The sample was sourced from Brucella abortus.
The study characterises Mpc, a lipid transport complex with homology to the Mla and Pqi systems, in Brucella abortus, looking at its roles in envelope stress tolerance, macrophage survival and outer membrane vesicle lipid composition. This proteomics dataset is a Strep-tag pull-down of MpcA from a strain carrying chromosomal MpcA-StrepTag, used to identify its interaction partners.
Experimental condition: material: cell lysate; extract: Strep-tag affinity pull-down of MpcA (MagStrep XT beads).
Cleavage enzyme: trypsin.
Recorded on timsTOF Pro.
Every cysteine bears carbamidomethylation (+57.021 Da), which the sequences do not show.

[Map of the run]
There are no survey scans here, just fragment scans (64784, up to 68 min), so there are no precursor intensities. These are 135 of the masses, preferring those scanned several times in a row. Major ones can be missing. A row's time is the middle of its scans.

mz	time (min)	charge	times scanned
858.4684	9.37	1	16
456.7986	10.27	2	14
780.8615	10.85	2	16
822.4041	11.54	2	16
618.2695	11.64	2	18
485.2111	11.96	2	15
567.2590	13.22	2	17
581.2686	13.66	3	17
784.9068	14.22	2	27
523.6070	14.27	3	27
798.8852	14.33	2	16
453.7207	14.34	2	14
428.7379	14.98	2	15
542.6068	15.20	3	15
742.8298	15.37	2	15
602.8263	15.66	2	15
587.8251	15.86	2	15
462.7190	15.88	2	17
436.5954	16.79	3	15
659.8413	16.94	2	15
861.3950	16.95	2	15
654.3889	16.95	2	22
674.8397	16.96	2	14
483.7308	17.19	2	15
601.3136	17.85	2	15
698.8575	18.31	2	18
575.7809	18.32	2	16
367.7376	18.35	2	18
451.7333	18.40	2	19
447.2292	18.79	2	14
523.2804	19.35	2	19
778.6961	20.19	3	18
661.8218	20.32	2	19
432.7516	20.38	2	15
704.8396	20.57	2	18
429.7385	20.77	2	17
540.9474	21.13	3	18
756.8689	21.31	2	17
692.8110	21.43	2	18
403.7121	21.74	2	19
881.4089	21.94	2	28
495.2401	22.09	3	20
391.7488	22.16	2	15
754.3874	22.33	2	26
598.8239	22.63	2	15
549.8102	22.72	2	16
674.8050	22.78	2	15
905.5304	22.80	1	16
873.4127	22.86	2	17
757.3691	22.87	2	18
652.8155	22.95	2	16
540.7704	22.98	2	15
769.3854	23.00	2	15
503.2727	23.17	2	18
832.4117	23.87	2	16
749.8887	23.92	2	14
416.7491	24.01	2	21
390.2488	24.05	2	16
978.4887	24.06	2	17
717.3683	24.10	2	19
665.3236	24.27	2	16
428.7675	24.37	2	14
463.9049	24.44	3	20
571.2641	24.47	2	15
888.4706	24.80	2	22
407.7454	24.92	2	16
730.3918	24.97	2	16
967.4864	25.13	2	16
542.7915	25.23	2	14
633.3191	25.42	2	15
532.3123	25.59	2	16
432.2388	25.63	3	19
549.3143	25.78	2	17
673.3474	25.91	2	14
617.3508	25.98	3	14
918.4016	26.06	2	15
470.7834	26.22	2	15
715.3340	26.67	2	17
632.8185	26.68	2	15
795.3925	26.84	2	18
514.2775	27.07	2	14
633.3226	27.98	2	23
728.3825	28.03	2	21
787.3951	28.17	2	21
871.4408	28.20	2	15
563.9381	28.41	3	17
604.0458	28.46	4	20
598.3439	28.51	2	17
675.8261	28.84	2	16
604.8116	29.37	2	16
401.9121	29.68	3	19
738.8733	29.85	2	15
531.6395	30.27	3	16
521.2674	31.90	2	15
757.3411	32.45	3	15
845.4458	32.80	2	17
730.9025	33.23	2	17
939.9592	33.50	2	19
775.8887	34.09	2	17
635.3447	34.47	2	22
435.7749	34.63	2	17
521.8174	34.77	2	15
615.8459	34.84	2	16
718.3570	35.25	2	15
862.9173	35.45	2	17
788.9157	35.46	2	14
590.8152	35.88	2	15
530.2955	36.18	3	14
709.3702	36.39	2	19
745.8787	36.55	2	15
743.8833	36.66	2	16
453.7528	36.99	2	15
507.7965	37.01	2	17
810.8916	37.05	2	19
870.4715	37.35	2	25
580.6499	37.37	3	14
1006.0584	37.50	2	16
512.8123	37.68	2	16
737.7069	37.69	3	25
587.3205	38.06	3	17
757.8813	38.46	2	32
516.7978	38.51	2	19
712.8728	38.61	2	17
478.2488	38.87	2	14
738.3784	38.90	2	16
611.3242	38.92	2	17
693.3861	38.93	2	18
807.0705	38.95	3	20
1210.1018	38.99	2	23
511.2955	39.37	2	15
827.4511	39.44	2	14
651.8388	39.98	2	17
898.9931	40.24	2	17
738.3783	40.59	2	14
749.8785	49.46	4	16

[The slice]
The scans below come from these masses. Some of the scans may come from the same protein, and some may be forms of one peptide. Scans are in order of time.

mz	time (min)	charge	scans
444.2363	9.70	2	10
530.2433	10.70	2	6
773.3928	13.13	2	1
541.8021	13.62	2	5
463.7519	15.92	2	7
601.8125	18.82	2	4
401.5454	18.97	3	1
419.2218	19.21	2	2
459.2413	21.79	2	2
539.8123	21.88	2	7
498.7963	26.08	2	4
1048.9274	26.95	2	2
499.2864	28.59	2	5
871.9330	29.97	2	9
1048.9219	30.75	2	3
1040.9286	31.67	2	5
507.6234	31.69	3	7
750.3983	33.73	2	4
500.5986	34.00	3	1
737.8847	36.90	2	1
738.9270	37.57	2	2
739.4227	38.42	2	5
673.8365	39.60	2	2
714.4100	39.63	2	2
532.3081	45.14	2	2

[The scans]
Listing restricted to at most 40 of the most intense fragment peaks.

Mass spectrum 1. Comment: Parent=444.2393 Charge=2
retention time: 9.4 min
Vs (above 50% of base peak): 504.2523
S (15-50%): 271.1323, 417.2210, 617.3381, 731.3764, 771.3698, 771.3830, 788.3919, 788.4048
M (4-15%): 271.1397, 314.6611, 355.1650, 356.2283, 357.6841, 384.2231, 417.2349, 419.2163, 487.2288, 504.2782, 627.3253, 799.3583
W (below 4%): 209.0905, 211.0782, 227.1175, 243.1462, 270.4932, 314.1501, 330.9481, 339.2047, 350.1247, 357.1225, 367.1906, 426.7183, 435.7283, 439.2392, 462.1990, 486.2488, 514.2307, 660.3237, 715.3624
Likeliest peptide: VGNLSGGQR
Match probability: 0.99
Protein: Energy-dependent translational throttle protein EttA (ettA, Q57C54)
Annotated peaks:
ion	m/z
y4	417.2210
y5	504.2523
y6	617.3381
y7	731.3764
y8	788.4048
b3	271.1397
b4	384.2231
y5-H2O	486.2488
y5-NH3	487.2288
y7-NH3^2+	357.6841
y8-NH3	771.3698
b4-NH3	367.1906
a3	243.1462
a4	356.2283
parent-NH3^2+	435.7283

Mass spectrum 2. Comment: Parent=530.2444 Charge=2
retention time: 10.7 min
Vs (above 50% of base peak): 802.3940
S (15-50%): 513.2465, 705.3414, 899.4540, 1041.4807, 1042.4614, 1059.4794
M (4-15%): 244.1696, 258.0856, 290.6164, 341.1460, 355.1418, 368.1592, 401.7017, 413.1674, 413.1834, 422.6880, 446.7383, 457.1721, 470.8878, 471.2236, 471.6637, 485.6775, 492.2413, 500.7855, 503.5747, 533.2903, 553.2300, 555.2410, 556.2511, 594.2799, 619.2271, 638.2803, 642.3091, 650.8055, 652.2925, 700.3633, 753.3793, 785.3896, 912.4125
Likeliest peptide: CPPGDADVTK
Match probability: 0.90
Protein: Energy-dependent translational throttle protein EttA (ettA, Q57C54)
Annotated peaks:
ion	m/z
y5	533.2903
y7	705.3414
y8	802.3940
y8^2+	401.7017
y9	899.4540
b2	258.0856
b3	355.1418
parent	1059.4794
int. PGDA	341.1460
int. PGDADV	555.2410

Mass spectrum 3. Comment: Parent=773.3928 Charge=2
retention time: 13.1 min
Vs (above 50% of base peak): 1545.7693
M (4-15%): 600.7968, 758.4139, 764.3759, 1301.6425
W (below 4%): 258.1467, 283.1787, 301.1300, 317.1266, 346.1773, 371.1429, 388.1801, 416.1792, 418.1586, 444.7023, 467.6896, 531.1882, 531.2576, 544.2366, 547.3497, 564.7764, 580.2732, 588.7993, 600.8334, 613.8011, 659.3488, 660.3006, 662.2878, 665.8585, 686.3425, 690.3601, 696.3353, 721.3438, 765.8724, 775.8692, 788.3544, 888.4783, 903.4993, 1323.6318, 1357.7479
Likeliest peptide: MLTGQEQPDKGSVR
Match probability: 0.99
Protein: Energy-dependent translational throttle protein EttA (ettA, Q57C54)
Annotated peaks:
ion	m/z
y7	758.4139
y11^2+	600.7968
y12	1301.6425
b3	346.1773
b5	531.2576
b6	660.3006
b7	788.3544
b10^2+	564.7764
b13^2+	686.3425
parent-H2O^2+	764.3759
parent	1545.7693

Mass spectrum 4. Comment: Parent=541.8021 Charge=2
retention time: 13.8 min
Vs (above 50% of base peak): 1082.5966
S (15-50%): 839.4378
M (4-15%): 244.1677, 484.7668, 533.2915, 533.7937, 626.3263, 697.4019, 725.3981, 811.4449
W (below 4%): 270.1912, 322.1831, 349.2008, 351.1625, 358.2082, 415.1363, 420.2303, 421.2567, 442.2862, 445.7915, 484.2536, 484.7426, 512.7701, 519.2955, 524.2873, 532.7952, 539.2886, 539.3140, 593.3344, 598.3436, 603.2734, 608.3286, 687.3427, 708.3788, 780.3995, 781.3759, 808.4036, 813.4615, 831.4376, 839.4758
Likeliest peptide: RLGPDSVNPK
Match probability: 0.99
Protein: Energy-dependent translational throttle protein EttA (ettA, Q57C54)
Annotated peaks:
ion	m/z
y2	244.1677
y3	358.2082
b2	270.1912
b5	539.2886
b6	626.3263
b7	725.3981
b8	839.4378
b8^2+	420.2303
b7-NH3	708.3788
a7	697.4019
a8	811.4449
parent-H2O^2+	532.7952
parent-NH3^2+	533.2915
parent	1082.5966
parent-NH3^2+ iso1	533.7937

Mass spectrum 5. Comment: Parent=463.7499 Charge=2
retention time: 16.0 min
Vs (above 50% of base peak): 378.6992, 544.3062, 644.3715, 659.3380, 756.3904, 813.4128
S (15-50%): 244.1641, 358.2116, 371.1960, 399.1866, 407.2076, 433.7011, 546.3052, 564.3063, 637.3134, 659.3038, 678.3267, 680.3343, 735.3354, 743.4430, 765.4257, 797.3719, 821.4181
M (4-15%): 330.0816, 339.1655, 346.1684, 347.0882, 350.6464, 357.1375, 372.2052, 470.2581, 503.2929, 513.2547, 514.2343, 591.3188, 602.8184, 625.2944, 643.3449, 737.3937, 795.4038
Likeliest peptide: LGPDSVNPK
Match probability: 0.99
Protein: Energy-dependent translational throttle protein EttA (ettA, Q57C54)
Annotated peaks:
ion	m/z
y2	244.1641
y3	358.2116
y5	544.3062
y6	659.3380
y7	756.3904
y7^2+	378.6992
y8	813.4128
y8^2+	407.2076
y8-H2O	795.4038
int. PDSV	399.1866

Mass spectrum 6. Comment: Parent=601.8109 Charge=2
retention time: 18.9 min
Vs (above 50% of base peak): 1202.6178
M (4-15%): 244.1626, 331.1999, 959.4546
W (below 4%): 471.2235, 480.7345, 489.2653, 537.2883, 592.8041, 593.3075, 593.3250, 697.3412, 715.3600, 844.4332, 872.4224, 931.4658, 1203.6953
Likeliest peptide: EREWISASPK
Match probability: 0.90
Protein: Energy-dependent translational throttle protein EttA (ettA, Q57C54)
Annotated peaks:
ion	m/z
y2	244.1626
y3	331.1999
y5	489.2653
y9^2+	537.2883
b7	872.4224
b8	959.4546
b8-H2O^2+	471.2235
a7	844.4332
a8	931.4658
parent-H2O^2+	592.8041
parent	1202.6178
parent-H2O^2+ iso1	593.3075

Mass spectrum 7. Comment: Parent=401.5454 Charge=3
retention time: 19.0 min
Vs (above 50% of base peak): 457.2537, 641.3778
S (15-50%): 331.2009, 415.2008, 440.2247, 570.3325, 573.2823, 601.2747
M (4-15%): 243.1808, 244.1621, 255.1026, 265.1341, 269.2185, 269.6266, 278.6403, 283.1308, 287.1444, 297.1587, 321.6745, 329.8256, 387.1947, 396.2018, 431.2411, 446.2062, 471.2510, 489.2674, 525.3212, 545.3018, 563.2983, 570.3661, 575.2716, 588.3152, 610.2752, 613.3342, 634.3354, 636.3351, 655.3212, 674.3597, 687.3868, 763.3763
The same neutral mass as scan 6, at another charge and at about the same time. Recurring here: scan 6's y2, y3 and y5.
Likeliest peptide: EREWISASPK
Match probability: 0.99
Protein: Energy-dependent translational throttle protein EttA (ettA, Q57C54)
Annotated peaks:
ion	m/z
y2	244.1621
y3	331.2009
y5	489.2674
b3	415.2008
b4	601.2747
y5-H2O	471.2510
a3	387.1947
a4	573.2823

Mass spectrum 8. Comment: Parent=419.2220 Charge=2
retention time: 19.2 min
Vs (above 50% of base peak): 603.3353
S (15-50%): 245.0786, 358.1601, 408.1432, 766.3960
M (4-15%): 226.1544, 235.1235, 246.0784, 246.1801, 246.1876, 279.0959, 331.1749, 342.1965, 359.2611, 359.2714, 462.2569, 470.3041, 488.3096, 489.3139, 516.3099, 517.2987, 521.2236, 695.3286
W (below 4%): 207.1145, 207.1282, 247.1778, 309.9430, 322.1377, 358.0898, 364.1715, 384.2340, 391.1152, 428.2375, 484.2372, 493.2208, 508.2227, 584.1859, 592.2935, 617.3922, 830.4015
Likeliest peptide: AYDELVK
Match probability: 0.99
Protein: Energy-dependent translational throttle protein EttA (ettA, Q57C54)
Annotated peaks:
ion	m/z
y2	246.1801
y3	359.2611
y4	488.3096
y5	603.3353
y6	766.3960
y4-H2O	470.3041
a2	207.1145
a3	322.1377
int. DE	245.0786
int. YD	279.0959
int. DEL	358.1601
int. YDEL	521.2236

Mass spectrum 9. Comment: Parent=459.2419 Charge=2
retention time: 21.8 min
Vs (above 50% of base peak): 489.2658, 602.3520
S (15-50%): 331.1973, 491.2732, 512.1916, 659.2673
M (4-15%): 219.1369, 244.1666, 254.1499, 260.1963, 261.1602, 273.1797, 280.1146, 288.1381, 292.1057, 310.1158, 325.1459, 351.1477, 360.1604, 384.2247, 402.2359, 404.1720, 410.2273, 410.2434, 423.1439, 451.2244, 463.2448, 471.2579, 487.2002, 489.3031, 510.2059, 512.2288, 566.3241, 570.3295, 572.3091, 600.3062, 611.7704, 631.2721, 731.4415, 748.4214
Against scan 6, the neutral mass is about 285.14 Da lighter. Shared peaks include scan 6's y2, y3 and y5.
Likeliest peptide: EWISASPK
Match probability: 0.99
Protein: Energy-dependent translational throttle protein EttA (ettA, Q57C54)
Annotated peaks:
ion	m/z
y2	244.1666
y3	331.1973
y4	402.2359
y5	489.2658
y6	602.3520
y4-H2O	384.2247
y5-H2O	471.2579
a2	288.1381

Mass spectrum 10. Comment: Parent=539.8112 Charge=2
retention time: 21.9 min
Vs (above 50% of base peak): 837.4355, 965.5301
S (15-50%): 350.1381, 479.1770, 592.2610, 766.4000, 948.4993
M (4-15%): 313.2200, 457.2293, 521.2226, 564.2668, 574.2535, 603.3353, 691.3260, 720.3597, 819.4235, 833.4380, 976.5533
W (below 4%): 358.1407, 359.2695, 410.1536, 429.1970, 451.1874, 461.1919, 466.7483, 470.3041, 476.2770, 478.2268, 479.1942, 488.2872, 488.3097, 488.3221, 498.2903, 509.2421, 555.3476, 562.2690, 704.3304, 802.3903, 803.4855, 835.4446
Compared with scan 8, this peptide measures about 241.18 Da heavier. Recurring here: scan 8's y3, y4, y5 and y6.
Likeliest peptide: IKAYDELVK
Match probability: 0.99
Protein: Energy-dependent translational throttle protein EttA (ettA, Q57C54)
Annotated peaks:
ion	m/z
y3	359.2695
y4	488.3097
y5	603.3353
y6	766.4000
y7	837.4355
y8	965.5301
b3	313.2200
b6	720.3597
b7	833.4380
y4-H2O	470.3041
y7-H2O	819.4235
y8-NH3	948.4993
int. DELV	457.2293
int. KAYD	478.2268
int. AYDE	479.1770
int. YDEL	521.2226

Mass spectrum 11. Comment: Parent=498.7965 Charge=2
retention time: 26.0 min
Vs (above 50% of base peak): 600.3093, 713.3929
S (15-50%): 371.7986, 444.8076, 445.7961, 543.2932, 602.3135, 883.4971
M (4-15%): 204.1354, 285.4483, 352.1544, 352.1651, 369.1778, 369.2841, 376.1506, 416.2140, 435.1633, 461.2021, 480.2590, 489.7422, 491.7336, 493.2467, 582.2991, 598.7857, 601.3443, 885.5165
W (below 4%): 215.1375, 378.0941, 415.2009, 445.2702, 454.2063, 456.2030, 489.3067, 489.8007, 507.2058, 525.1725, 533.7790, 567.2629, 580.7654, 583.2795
Likeliest peptide: IGILGPNGAGK
Match probability: 0.95
Protein: Energy-dependent translational throttle protein EttA (ettA, Q57C54)
Annotated peaks:
ion	m/z
y2	204.1354
y6	543.2932
y7	600.3093
y8	713.3929
y10	883.4971
y7-NH3	583.2795

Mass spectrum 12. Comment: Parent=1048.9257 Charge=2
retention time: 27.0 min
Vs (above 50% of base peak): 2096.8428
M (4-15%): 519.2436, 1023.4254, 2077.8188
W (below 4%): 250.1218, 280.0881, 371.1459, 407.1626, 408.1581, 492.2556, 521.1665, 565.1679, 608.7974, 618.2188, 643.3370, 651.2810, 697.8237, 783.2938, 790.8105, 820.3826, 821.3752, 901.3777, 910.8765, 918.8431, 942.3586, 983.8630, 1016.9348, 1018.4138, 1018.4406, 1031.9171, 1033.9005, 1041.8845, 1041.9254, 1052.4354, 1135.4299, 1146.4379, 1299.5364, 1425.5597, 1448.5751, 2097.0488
Likeliest peptide: YNELMM(ox)NYSDETADEGAK
Match probability: 0.85
Lower-ranked matches: YNELM(ox)MNYSDETADEGAK (confidence 0.05)
The fragments leave the site open.
Protein: Energy-dependent translational throttle protein EttA (ettA, Q57C54)
Annotated peaks (best match):
ion	m/z
y5	519.2436
y8	820.3826
y12	1299.5364
b3	407.1626
b5	651.2810
y16-H2O^2+	901.3777
a2	250.1218
parent-CH4SO^2+	1016.9348
parent	2096.8428

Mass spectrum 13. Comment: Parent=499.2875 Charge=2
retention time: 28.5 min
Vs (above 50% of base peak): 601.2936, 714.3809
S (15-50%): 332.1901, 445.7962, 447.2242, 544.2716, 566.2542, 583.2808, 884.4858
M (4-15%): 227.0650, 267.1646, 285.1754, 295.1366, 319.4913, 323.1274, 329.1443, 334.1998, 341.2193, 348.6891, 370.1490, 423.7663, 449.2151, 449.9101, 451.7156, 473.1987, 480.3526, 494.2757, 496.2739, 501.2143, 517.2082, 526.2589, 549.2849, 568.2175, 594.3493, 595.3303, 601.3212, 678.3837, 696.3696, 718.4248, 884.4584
Compared with scan 11, this peptide measures about 0.98 Da heavier. Shifted by that mass: scan 11's y6 to 544.2716, y7 to 601.2936, y8 to 714.3809, y10 to 884.4858.
Likeliest peptide: IGILGPN(deam)GAGK
Match probability: 0.85
Lower-ranked matches: LGLIGPN(deam)GAGK (confidence 0.10)
These differ only by I and L, which have the same mass.
Protein: Energy-dependent translational throttle protein EttA (ettA, Q57C54)
Annotated peaks (best match):
ion	m/z
y4	332.1901
y5	447.2242
y6	544.2716
y7	601.2936
y8	714.3809
y10	884.4858
int. GILG	341.2193

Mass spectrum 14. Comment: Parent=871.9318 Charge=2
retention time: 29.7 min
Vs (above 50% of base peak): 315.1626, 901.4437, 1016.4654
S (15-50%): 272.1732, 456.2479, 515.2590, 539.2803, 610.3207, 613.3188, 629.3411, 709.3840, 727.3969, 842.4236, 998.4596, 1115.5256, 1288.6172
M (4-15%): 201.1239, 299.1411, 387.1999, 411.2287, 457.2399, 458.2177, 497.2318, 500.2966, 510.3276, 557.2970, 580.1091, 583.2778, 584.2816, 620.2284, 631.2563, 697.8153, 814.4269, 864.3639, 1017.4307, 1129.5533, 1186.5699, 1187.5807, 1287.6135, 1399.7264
Likeliest peptide: unidentified

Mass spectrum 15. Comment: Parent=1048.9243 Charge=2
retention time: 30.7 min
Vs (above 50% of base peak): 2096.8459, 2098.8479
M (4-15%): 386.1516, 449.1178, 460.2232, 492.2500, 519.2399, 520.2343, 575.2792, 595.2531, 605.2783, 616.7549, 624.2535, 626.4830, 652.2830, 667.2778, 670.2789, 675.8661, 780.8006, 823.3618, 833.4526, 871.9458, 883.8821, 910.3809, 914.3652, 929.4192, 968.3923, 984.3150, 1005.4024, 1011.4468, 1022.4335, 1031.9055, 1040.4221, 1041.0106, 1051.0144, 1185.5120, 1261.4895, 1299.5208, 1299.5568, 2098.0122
Likeliest peptide: YNELM(ox)MNYSDETADEGAK
Match probability: 0.85
Protein: Energy-dependent translational throttle protein EttA (ettA, Q57C54)
Annotated peaks:
ion	m/z
y5	519.2399
y10	1022.4335
y11	1185.5120
y12	1299.5208
y16^2+	910.3809
b4	520.2343
b5	667.2778
y10-NH3	1005.4024
y14-NH3^2+	780.8006
a4	492.2500
parent-NH3^2+	1040.4221
parent	2096.8459

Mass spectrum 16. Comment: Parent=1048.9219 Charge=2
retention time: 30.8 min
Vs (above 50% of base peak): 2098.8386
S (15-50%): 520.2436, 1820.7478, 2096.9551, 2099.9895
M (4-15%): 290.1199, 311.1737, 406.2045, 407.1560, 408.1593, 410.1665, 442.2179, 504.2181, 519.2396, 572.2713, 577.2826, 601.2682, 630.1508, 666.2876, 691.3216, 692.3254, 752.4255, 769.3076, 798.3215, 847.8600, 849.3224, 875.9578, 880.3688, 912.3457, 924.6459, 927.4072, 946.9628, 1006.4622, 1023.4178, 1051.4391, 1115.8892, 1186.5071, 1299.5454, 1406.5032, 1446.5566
Same precursor as scan 15 and at about the same time. A modification may sit on another residue here, which would move the fragments between the two sites. The peaks in common include that scan's b4, y5 and y12.
Likeliest peptide: YNELMM(ox)NYSDETADEGAK
Match probability: 0.85
Protein: Energy-dependent translational throttle protein EttA (ettA, Q57C54)
Annotated peaks:
ion	m/z
y5	519.2396
y7	691.3216
y12	1299.5454
y13	1446.5566
b3	407.1560
b4	520.2436
b6	798.3215
b7	912.3457
b11	1406.5032
y6-H2O	572.2713

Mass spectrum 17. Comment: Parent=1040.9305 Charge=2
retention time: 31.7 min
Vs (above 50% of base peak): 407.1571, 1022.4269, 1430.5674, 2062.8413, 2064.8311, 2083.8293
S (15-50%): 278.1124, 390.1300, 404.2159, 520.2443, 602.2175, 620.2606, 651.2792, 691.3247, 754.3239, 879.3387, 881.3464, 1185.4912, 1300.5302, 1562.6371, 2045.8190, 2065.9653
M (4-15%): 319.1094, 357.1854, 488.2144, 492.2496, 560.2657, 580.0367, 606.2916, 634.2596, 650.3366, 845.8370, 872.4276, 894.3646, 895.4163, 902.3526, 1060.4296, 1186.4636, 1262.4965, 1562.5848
Against scan 16, this peptide measures about 15.98 Da lighter. Shared peaks include that scan's b3, b4 and y7. Moved by the same mass: scan 16's y13 to 1430.5674.
Likeliest peptide: YNELMMNYSDETADEGAK
Match probability: 0.99
Protein: Energy-dependent translational throttle protein EttA (ettA, Q57C54)
Annotated peaks:
ion	m/z
y4	404.2159
y7	691.3247
y10	1022.4269
y11	1185.4912
y13	1430.5674
b2	278.1124
b3	407.1571
b4	520.2443
b5	651.2792
b13	1562.6371
b3-NH3	390.1300
b5-NH3	634.2596
b7-NH3	879.3387
int. NELM	488.2144

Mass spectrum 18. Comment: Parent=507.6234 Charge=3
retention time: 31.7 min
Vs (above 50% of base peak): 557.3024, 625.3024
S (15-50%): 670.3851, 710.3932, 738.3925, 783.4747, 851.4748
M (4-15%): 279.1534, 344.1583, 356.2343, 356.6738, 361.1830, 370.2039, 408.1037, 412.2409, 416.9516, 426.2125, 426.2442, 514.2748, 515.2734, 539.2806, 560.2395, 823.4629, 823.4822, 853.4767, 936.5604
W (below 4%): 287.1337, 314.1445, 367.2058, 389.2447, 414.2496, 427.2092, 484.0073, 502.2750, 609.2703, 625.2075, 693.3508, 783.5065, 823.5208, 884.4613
Likeliest peptide: RPGDAQIIIPVGER
Match probability: 0.90
Protein: Energy-dependent translational throttle protein EttA (ettA, Q57C54)
Annotated peaks:
ion	m/z
y3	361.1830
y5	557.3024
y5^2+	279.1534
y6	670.3851
y7	783.4747
b4	426.2125
b6	625.3024
b7	738.3925
b8	851.4748
b8^2+	426.2442
y2-NH3	287.1337
y3-NH3	344.1583
a7	710.3932
a8	823.4822

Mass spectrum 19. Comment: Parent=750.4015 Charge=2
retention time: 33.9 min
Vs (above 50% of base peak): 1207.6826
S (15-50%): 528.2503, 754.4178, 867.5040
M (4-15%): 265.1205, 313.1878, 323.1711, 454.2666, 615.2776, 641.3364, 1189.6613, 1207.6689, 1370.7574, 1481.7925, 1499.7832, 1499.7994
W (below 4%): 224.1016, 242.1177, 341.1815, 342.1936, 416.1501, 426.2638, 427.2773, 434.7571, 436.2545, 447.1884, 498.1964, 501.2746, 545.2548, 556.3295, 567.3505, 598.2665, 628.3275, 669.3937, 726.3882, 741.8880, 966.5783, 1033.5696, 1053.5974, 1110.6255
Likeliest peptide: EYPGSVLIITHDR
Match probability: 0.99
Protein: Energy-dependent translational throttle protein EttA (ettA, Q57C54)
Annotated peaks:
ion	m/z
y4	528.2503
y5	641.3364
y6	754.4178
y7	867.5040
y8	966.5783
y9	1053.5974
y10	1110.6255
y11	1207.6826
y12	1370.7574
b4	447.1884
y11-H2O	1189.6613
b6-H2O	615.2776
a2	265.1205
parent-NH3^2+	741.8880
parent	1499.7832
int. PGSV	341.1815
int. PGSVL	454.2666
int. PGSVLI	567.3505

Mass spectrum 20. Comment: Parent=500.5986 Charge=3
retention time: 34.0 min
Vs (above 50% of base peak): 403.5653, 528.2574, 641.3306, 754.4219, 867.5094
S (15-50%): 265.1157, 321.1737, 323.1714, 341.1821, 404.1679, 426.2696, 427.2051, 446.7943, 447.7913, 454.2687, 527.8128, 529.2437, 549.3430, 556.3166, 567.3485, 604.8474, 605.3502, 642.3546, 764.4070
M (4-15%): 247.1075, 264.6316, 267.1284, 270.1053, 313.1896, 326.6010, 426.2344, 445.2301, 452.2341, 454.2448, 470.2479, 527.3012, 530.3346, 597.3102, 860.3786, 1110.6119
Same neutral mass as scan 19, in a different charge state and at about the same time. Recurring here: scan 19's y4, y5, y6, y7 and y10.
Likeliest peptide: EYPGSVLIITHDR
Match probability: 0.99
Protein: Energy-dependent translational throttle protein EttA (ettA, Q57C54)
Annotated peaks:
ion	m/z
y3	427.2051
y4	528.2574
y4^2+	264.6316
y5	641.3306
y5^2+	321.1737
y6	754.4219
y7	867.5094
y9^2+	527.3012
y10	1110.6119
a2	265.1157
int. PGSV	341.1821
int. PGSVL	454.2687
int. PGSVLI	567.3485

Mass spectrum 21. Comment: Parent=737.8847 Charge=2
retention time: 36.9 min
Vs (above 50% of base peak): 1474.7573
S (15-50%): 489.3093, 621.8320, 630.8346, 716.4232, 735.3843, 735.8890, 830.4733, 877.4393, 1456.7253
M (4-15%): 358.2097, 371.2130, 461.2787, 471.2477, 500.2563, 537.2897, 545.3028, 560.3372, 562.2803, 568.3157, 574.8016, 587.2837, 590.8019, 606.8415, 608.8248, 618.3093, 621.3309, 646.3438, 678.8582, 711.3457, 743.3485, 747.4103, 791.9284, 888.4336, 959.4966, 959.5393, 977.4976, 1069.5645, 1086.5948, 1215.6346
Likeliest peptide: DVLGNVMEGVADKK
Match probability: 0.90
Protein: Energy-dependent translational throttle protein EttA (ettA, Q57C54)
Annotated peaks:
ion	m/z
y4	461.2787
y5	560.3372
y8	877.4393
y12^2+	630.8346
y9-NH3	959.4966
y12-H2O^2+	621.8320
b7-H2O	711.3457
parent	1474.7573

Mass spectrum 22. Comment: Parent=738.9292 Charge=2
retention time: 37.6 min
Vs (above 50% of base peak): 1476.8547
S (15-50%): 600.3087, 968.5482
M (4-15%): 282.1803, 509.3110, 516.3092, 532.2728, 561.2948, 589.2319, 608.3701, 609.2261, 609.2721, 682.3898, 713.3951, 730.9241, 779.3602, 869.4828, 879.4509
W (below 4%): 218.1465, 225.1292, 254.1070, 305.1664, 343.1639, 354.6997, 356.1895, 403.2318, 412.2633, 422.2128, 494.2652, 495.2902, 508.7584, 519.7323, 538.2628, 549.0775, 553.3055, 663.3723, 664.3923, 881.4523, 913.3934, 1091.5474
Likeliest peptide: LPAGGIVGVIGPNGAGK
Match probability: 0.90
Protein: Energy-dependent translational throttle protein EttA (ettA, Q57C54)
Annotated peaks:
ion	m/z
y7	600.3087
y8	713.3951
y10	869.4828
y11	968.5482
y16^2+	682.3898
b3	282.1803
b6	509.3110
b7	608.3701
parent	1476.8547
int. PAGGIV	495.2902

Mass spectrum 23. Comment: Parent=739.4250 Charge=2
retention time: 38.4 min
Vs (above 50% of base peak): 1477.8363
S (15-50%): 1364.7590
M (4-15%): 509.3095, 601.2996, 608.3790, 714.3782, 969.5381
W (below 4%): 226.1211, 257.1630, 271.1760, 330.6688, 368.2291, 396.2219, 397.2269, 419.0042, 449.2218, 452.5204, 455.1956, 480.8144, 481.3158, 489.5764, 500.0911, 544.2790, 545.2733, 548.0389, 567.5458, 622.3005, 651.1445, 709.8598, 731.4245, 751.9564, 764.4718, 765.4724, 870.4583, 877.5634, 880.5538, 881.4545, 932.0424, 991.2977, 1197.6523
Compared with scan 22, this peptide measures about 0.99 Da heavier. Shared peaks include that scan's b6 and b7. Moved by the same mass: scan 22's y7 to 601.2996, y8 to 714.3782, y10 to 870.4583, y11 to 969.5381.
Likeliest peptide: LPAGGIVGVIGPN(deam)GAGK
Match probability: 0.65
Protein: Energy-dependent translational throttle protein EttA (ettA, Q57C54), if the peptide is right
Annotated peaks:
ion	m/z
y6	544.2790
y7	601.2996
y8	714.3782
y10	870.4583
y11	969.5381
y16	1364.7590
b5	396.2219
b6	509.3095
b7	608.3790
b9	764.4718
b10	877.5634
y3-H2O	257.1630
a5	368.2291
a6	481.3158
parent	1477.8363
int. PAG	226.1211

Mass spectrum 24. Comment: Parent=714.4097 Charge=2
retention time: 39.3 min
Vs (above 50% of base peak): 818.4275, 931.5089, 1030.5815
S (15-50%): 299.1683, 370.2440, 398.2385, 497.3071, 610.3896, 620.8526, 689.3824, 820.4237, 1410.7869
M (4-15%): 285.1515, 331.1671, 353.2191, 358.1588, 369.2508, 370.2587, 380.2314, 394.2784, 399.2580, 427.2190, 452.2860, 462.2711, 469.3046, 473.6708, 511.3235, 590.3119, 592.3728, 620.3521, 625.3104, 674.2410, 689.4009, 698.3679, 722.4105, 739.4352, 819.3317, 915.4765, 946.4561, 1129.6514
Likeliest peptide: LGQVVIEVENLSK
Match probability: 0.99
Protein: Energy-dependent translational throttle protein EttA (ettA, Q57C54)
Annotated peaks:
ion	m/z
y5	590.3119
y6	689.3824
y7	818.4275
y8	931.5089
y9	1030.5815
y10	1129.6514
b3	299.1683
b4	398.2385
b5	497.3071
b6	610.3896
b7	739.4352
y11-H2O^2+	620.3521
y11-NH3^2+	620.8526
b4-H2O	380.2314
b6-H2O	592.3728
b7-NH3	722.4105
a4	370.2440
int. EVE	358.1588

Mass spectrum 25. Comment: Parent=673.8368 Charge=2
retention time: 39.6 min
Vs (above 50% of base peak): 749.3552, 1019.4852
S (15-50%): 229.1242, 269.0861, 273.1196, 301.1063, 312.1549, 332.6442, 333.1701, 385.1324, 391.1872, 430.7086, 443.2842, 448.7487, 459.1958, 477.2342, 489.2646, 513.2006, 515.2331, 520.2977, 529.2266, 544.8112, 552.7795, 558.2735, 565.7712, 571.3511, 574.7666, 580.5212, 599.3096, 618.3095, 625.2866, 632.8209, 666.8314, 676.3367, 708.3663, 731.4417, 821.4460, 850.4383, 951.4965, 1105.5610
Likeliest peptide: DVLGNVMEGVADK
Match probability: 0.90
Protein: Energy-dependent translational throttle protein EttA (ettA, Q57C54)
Annotated peaks:
ion	m/z
y5	489.2646
y6	618.3095
y7	749.3552
y10	1019.4852
y11-NH3^2+	558.2735

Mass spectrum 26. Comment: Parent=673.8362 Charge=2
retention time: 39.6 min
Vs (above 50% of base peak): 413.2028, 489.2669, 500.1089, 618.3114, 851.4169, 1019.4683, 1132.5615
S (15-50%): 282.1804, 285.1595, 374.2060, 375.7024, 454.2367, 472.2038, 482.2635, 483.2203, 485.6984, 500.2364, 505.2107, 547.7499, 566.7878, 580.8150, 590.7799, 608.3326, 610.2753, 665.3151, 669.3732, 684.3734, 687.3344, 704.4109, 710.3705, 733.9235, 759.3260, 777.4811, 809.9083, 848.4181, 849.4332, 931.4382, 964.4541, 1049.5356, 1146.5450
The same precursor as scan 25 and at about the same time. The peaks in common include scan 25's y5, y6 and y10.
Likeliest peptide: DVLGNVMEGVADK
Match probability: 0.90
Protein: Energy-dependent translational throttle protein EttA (ettA, Q57C54)
Annotated peaks:
ion	m/z
y5	489.2669
y6	618.3114
y8	848.4181
y10	1019.4683
y11	1132.5615
y11^2+	566.7878
parent-NH3^2+	665.3151

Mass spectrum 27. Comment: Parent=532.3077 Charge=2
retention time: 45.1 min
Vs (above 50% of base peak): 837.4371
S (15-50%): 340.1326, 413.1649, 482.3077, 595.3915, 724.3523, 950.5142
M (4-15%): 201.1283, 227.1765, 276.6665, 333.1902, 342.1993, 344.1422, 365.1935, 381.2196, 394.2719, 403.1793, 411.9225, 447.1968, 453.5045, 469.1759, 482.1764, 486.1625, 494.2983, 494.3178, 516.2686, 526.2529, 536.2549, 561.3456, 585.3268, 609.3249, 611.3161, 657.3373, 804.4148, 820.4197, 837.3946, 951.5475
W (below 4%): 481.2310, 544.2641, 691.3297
Likeliest peptide: LLIDDLSFK
Match probability: 0.99
Protein: Energy-dependent translational throttle protein EttA (ettA, Q57C54)
Annotated peaks:
ion	m/z
y4	494.2983
y5	609.3249
y6	724.3523
y7	837.4371
y8	950.5142
b2	227.1765

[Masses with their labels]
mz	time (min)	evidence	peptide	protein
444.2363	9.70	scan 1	VGNLSGGQR	ettA
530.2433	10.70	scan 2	CPPGDADVTK	ettA
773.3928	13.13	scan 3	MLTGQEQPDKGSVR	ettA
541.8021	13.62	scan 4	RLGPDSVNPK	ettA
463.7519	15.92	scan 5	LGPDSVNPK	ettA
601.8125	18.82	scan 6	EREWISASPK	ettA
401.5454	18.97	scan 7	EREWISASPK	ettA
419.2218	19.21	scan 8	AYDELVK	ettA
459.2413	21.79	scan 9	EWISASPK	ettA
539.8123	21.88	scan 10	IKAYDELVK	ettA
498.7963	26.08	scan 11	IGILGPNGAGK	ettA
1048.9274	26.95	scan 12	YNELMM(ox)NYSDETADEGAK (site uncertain)	ettA
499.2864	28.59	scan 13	IGILGPN(deam)GAGK	ettA
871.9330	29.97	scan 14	unknown	-
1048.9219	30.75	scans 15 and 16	YNELMM(ox)NYSDETADEGAK	ettA
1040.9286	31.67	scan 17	YNELMMNYSDETADEGAK	ettA
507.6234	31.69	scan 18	RPGDAQIIIPVGER	ettA
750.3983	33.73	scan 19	EYPGSVLIITHDR	ettA
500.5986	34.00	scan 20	EYPGSVLIITHDR	ettA
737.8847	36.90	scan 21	DVLGNVMEGVADKK	ettA
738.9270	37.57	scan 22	LPAGGIVGVIGPNGAGK	ettA
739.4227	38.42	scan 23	LPAGGIVGVIGPN(deam)GAGK (uncertain)	ettA, if the peptide is right
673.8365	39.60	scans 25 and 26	DVLGNVMEGVADK	ettA
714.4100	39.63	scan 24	LGQVVIEVENLSK	ettA
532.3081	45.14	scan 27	LLIDDLSFK	ettA

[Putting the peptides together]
- Scans 1, 2, 3, 4, 5, 6, 7, 8, 9, 10, 11, 12, 13, 15, 16, 17, 18, 19, 20, 21, 22, 24, 25, 26 and 27: 18 peptides of Energy-dependent translational throttle protein EttA (ettA, Q57C54). These scans cover residues 35-45, 85-98, 104-121, 147-156, 201-213, 266-275, 285-293, 299-325, 331-356, 362-375, 436-444 and 531-540 of its 549 residues. Scan 23 may belong here too.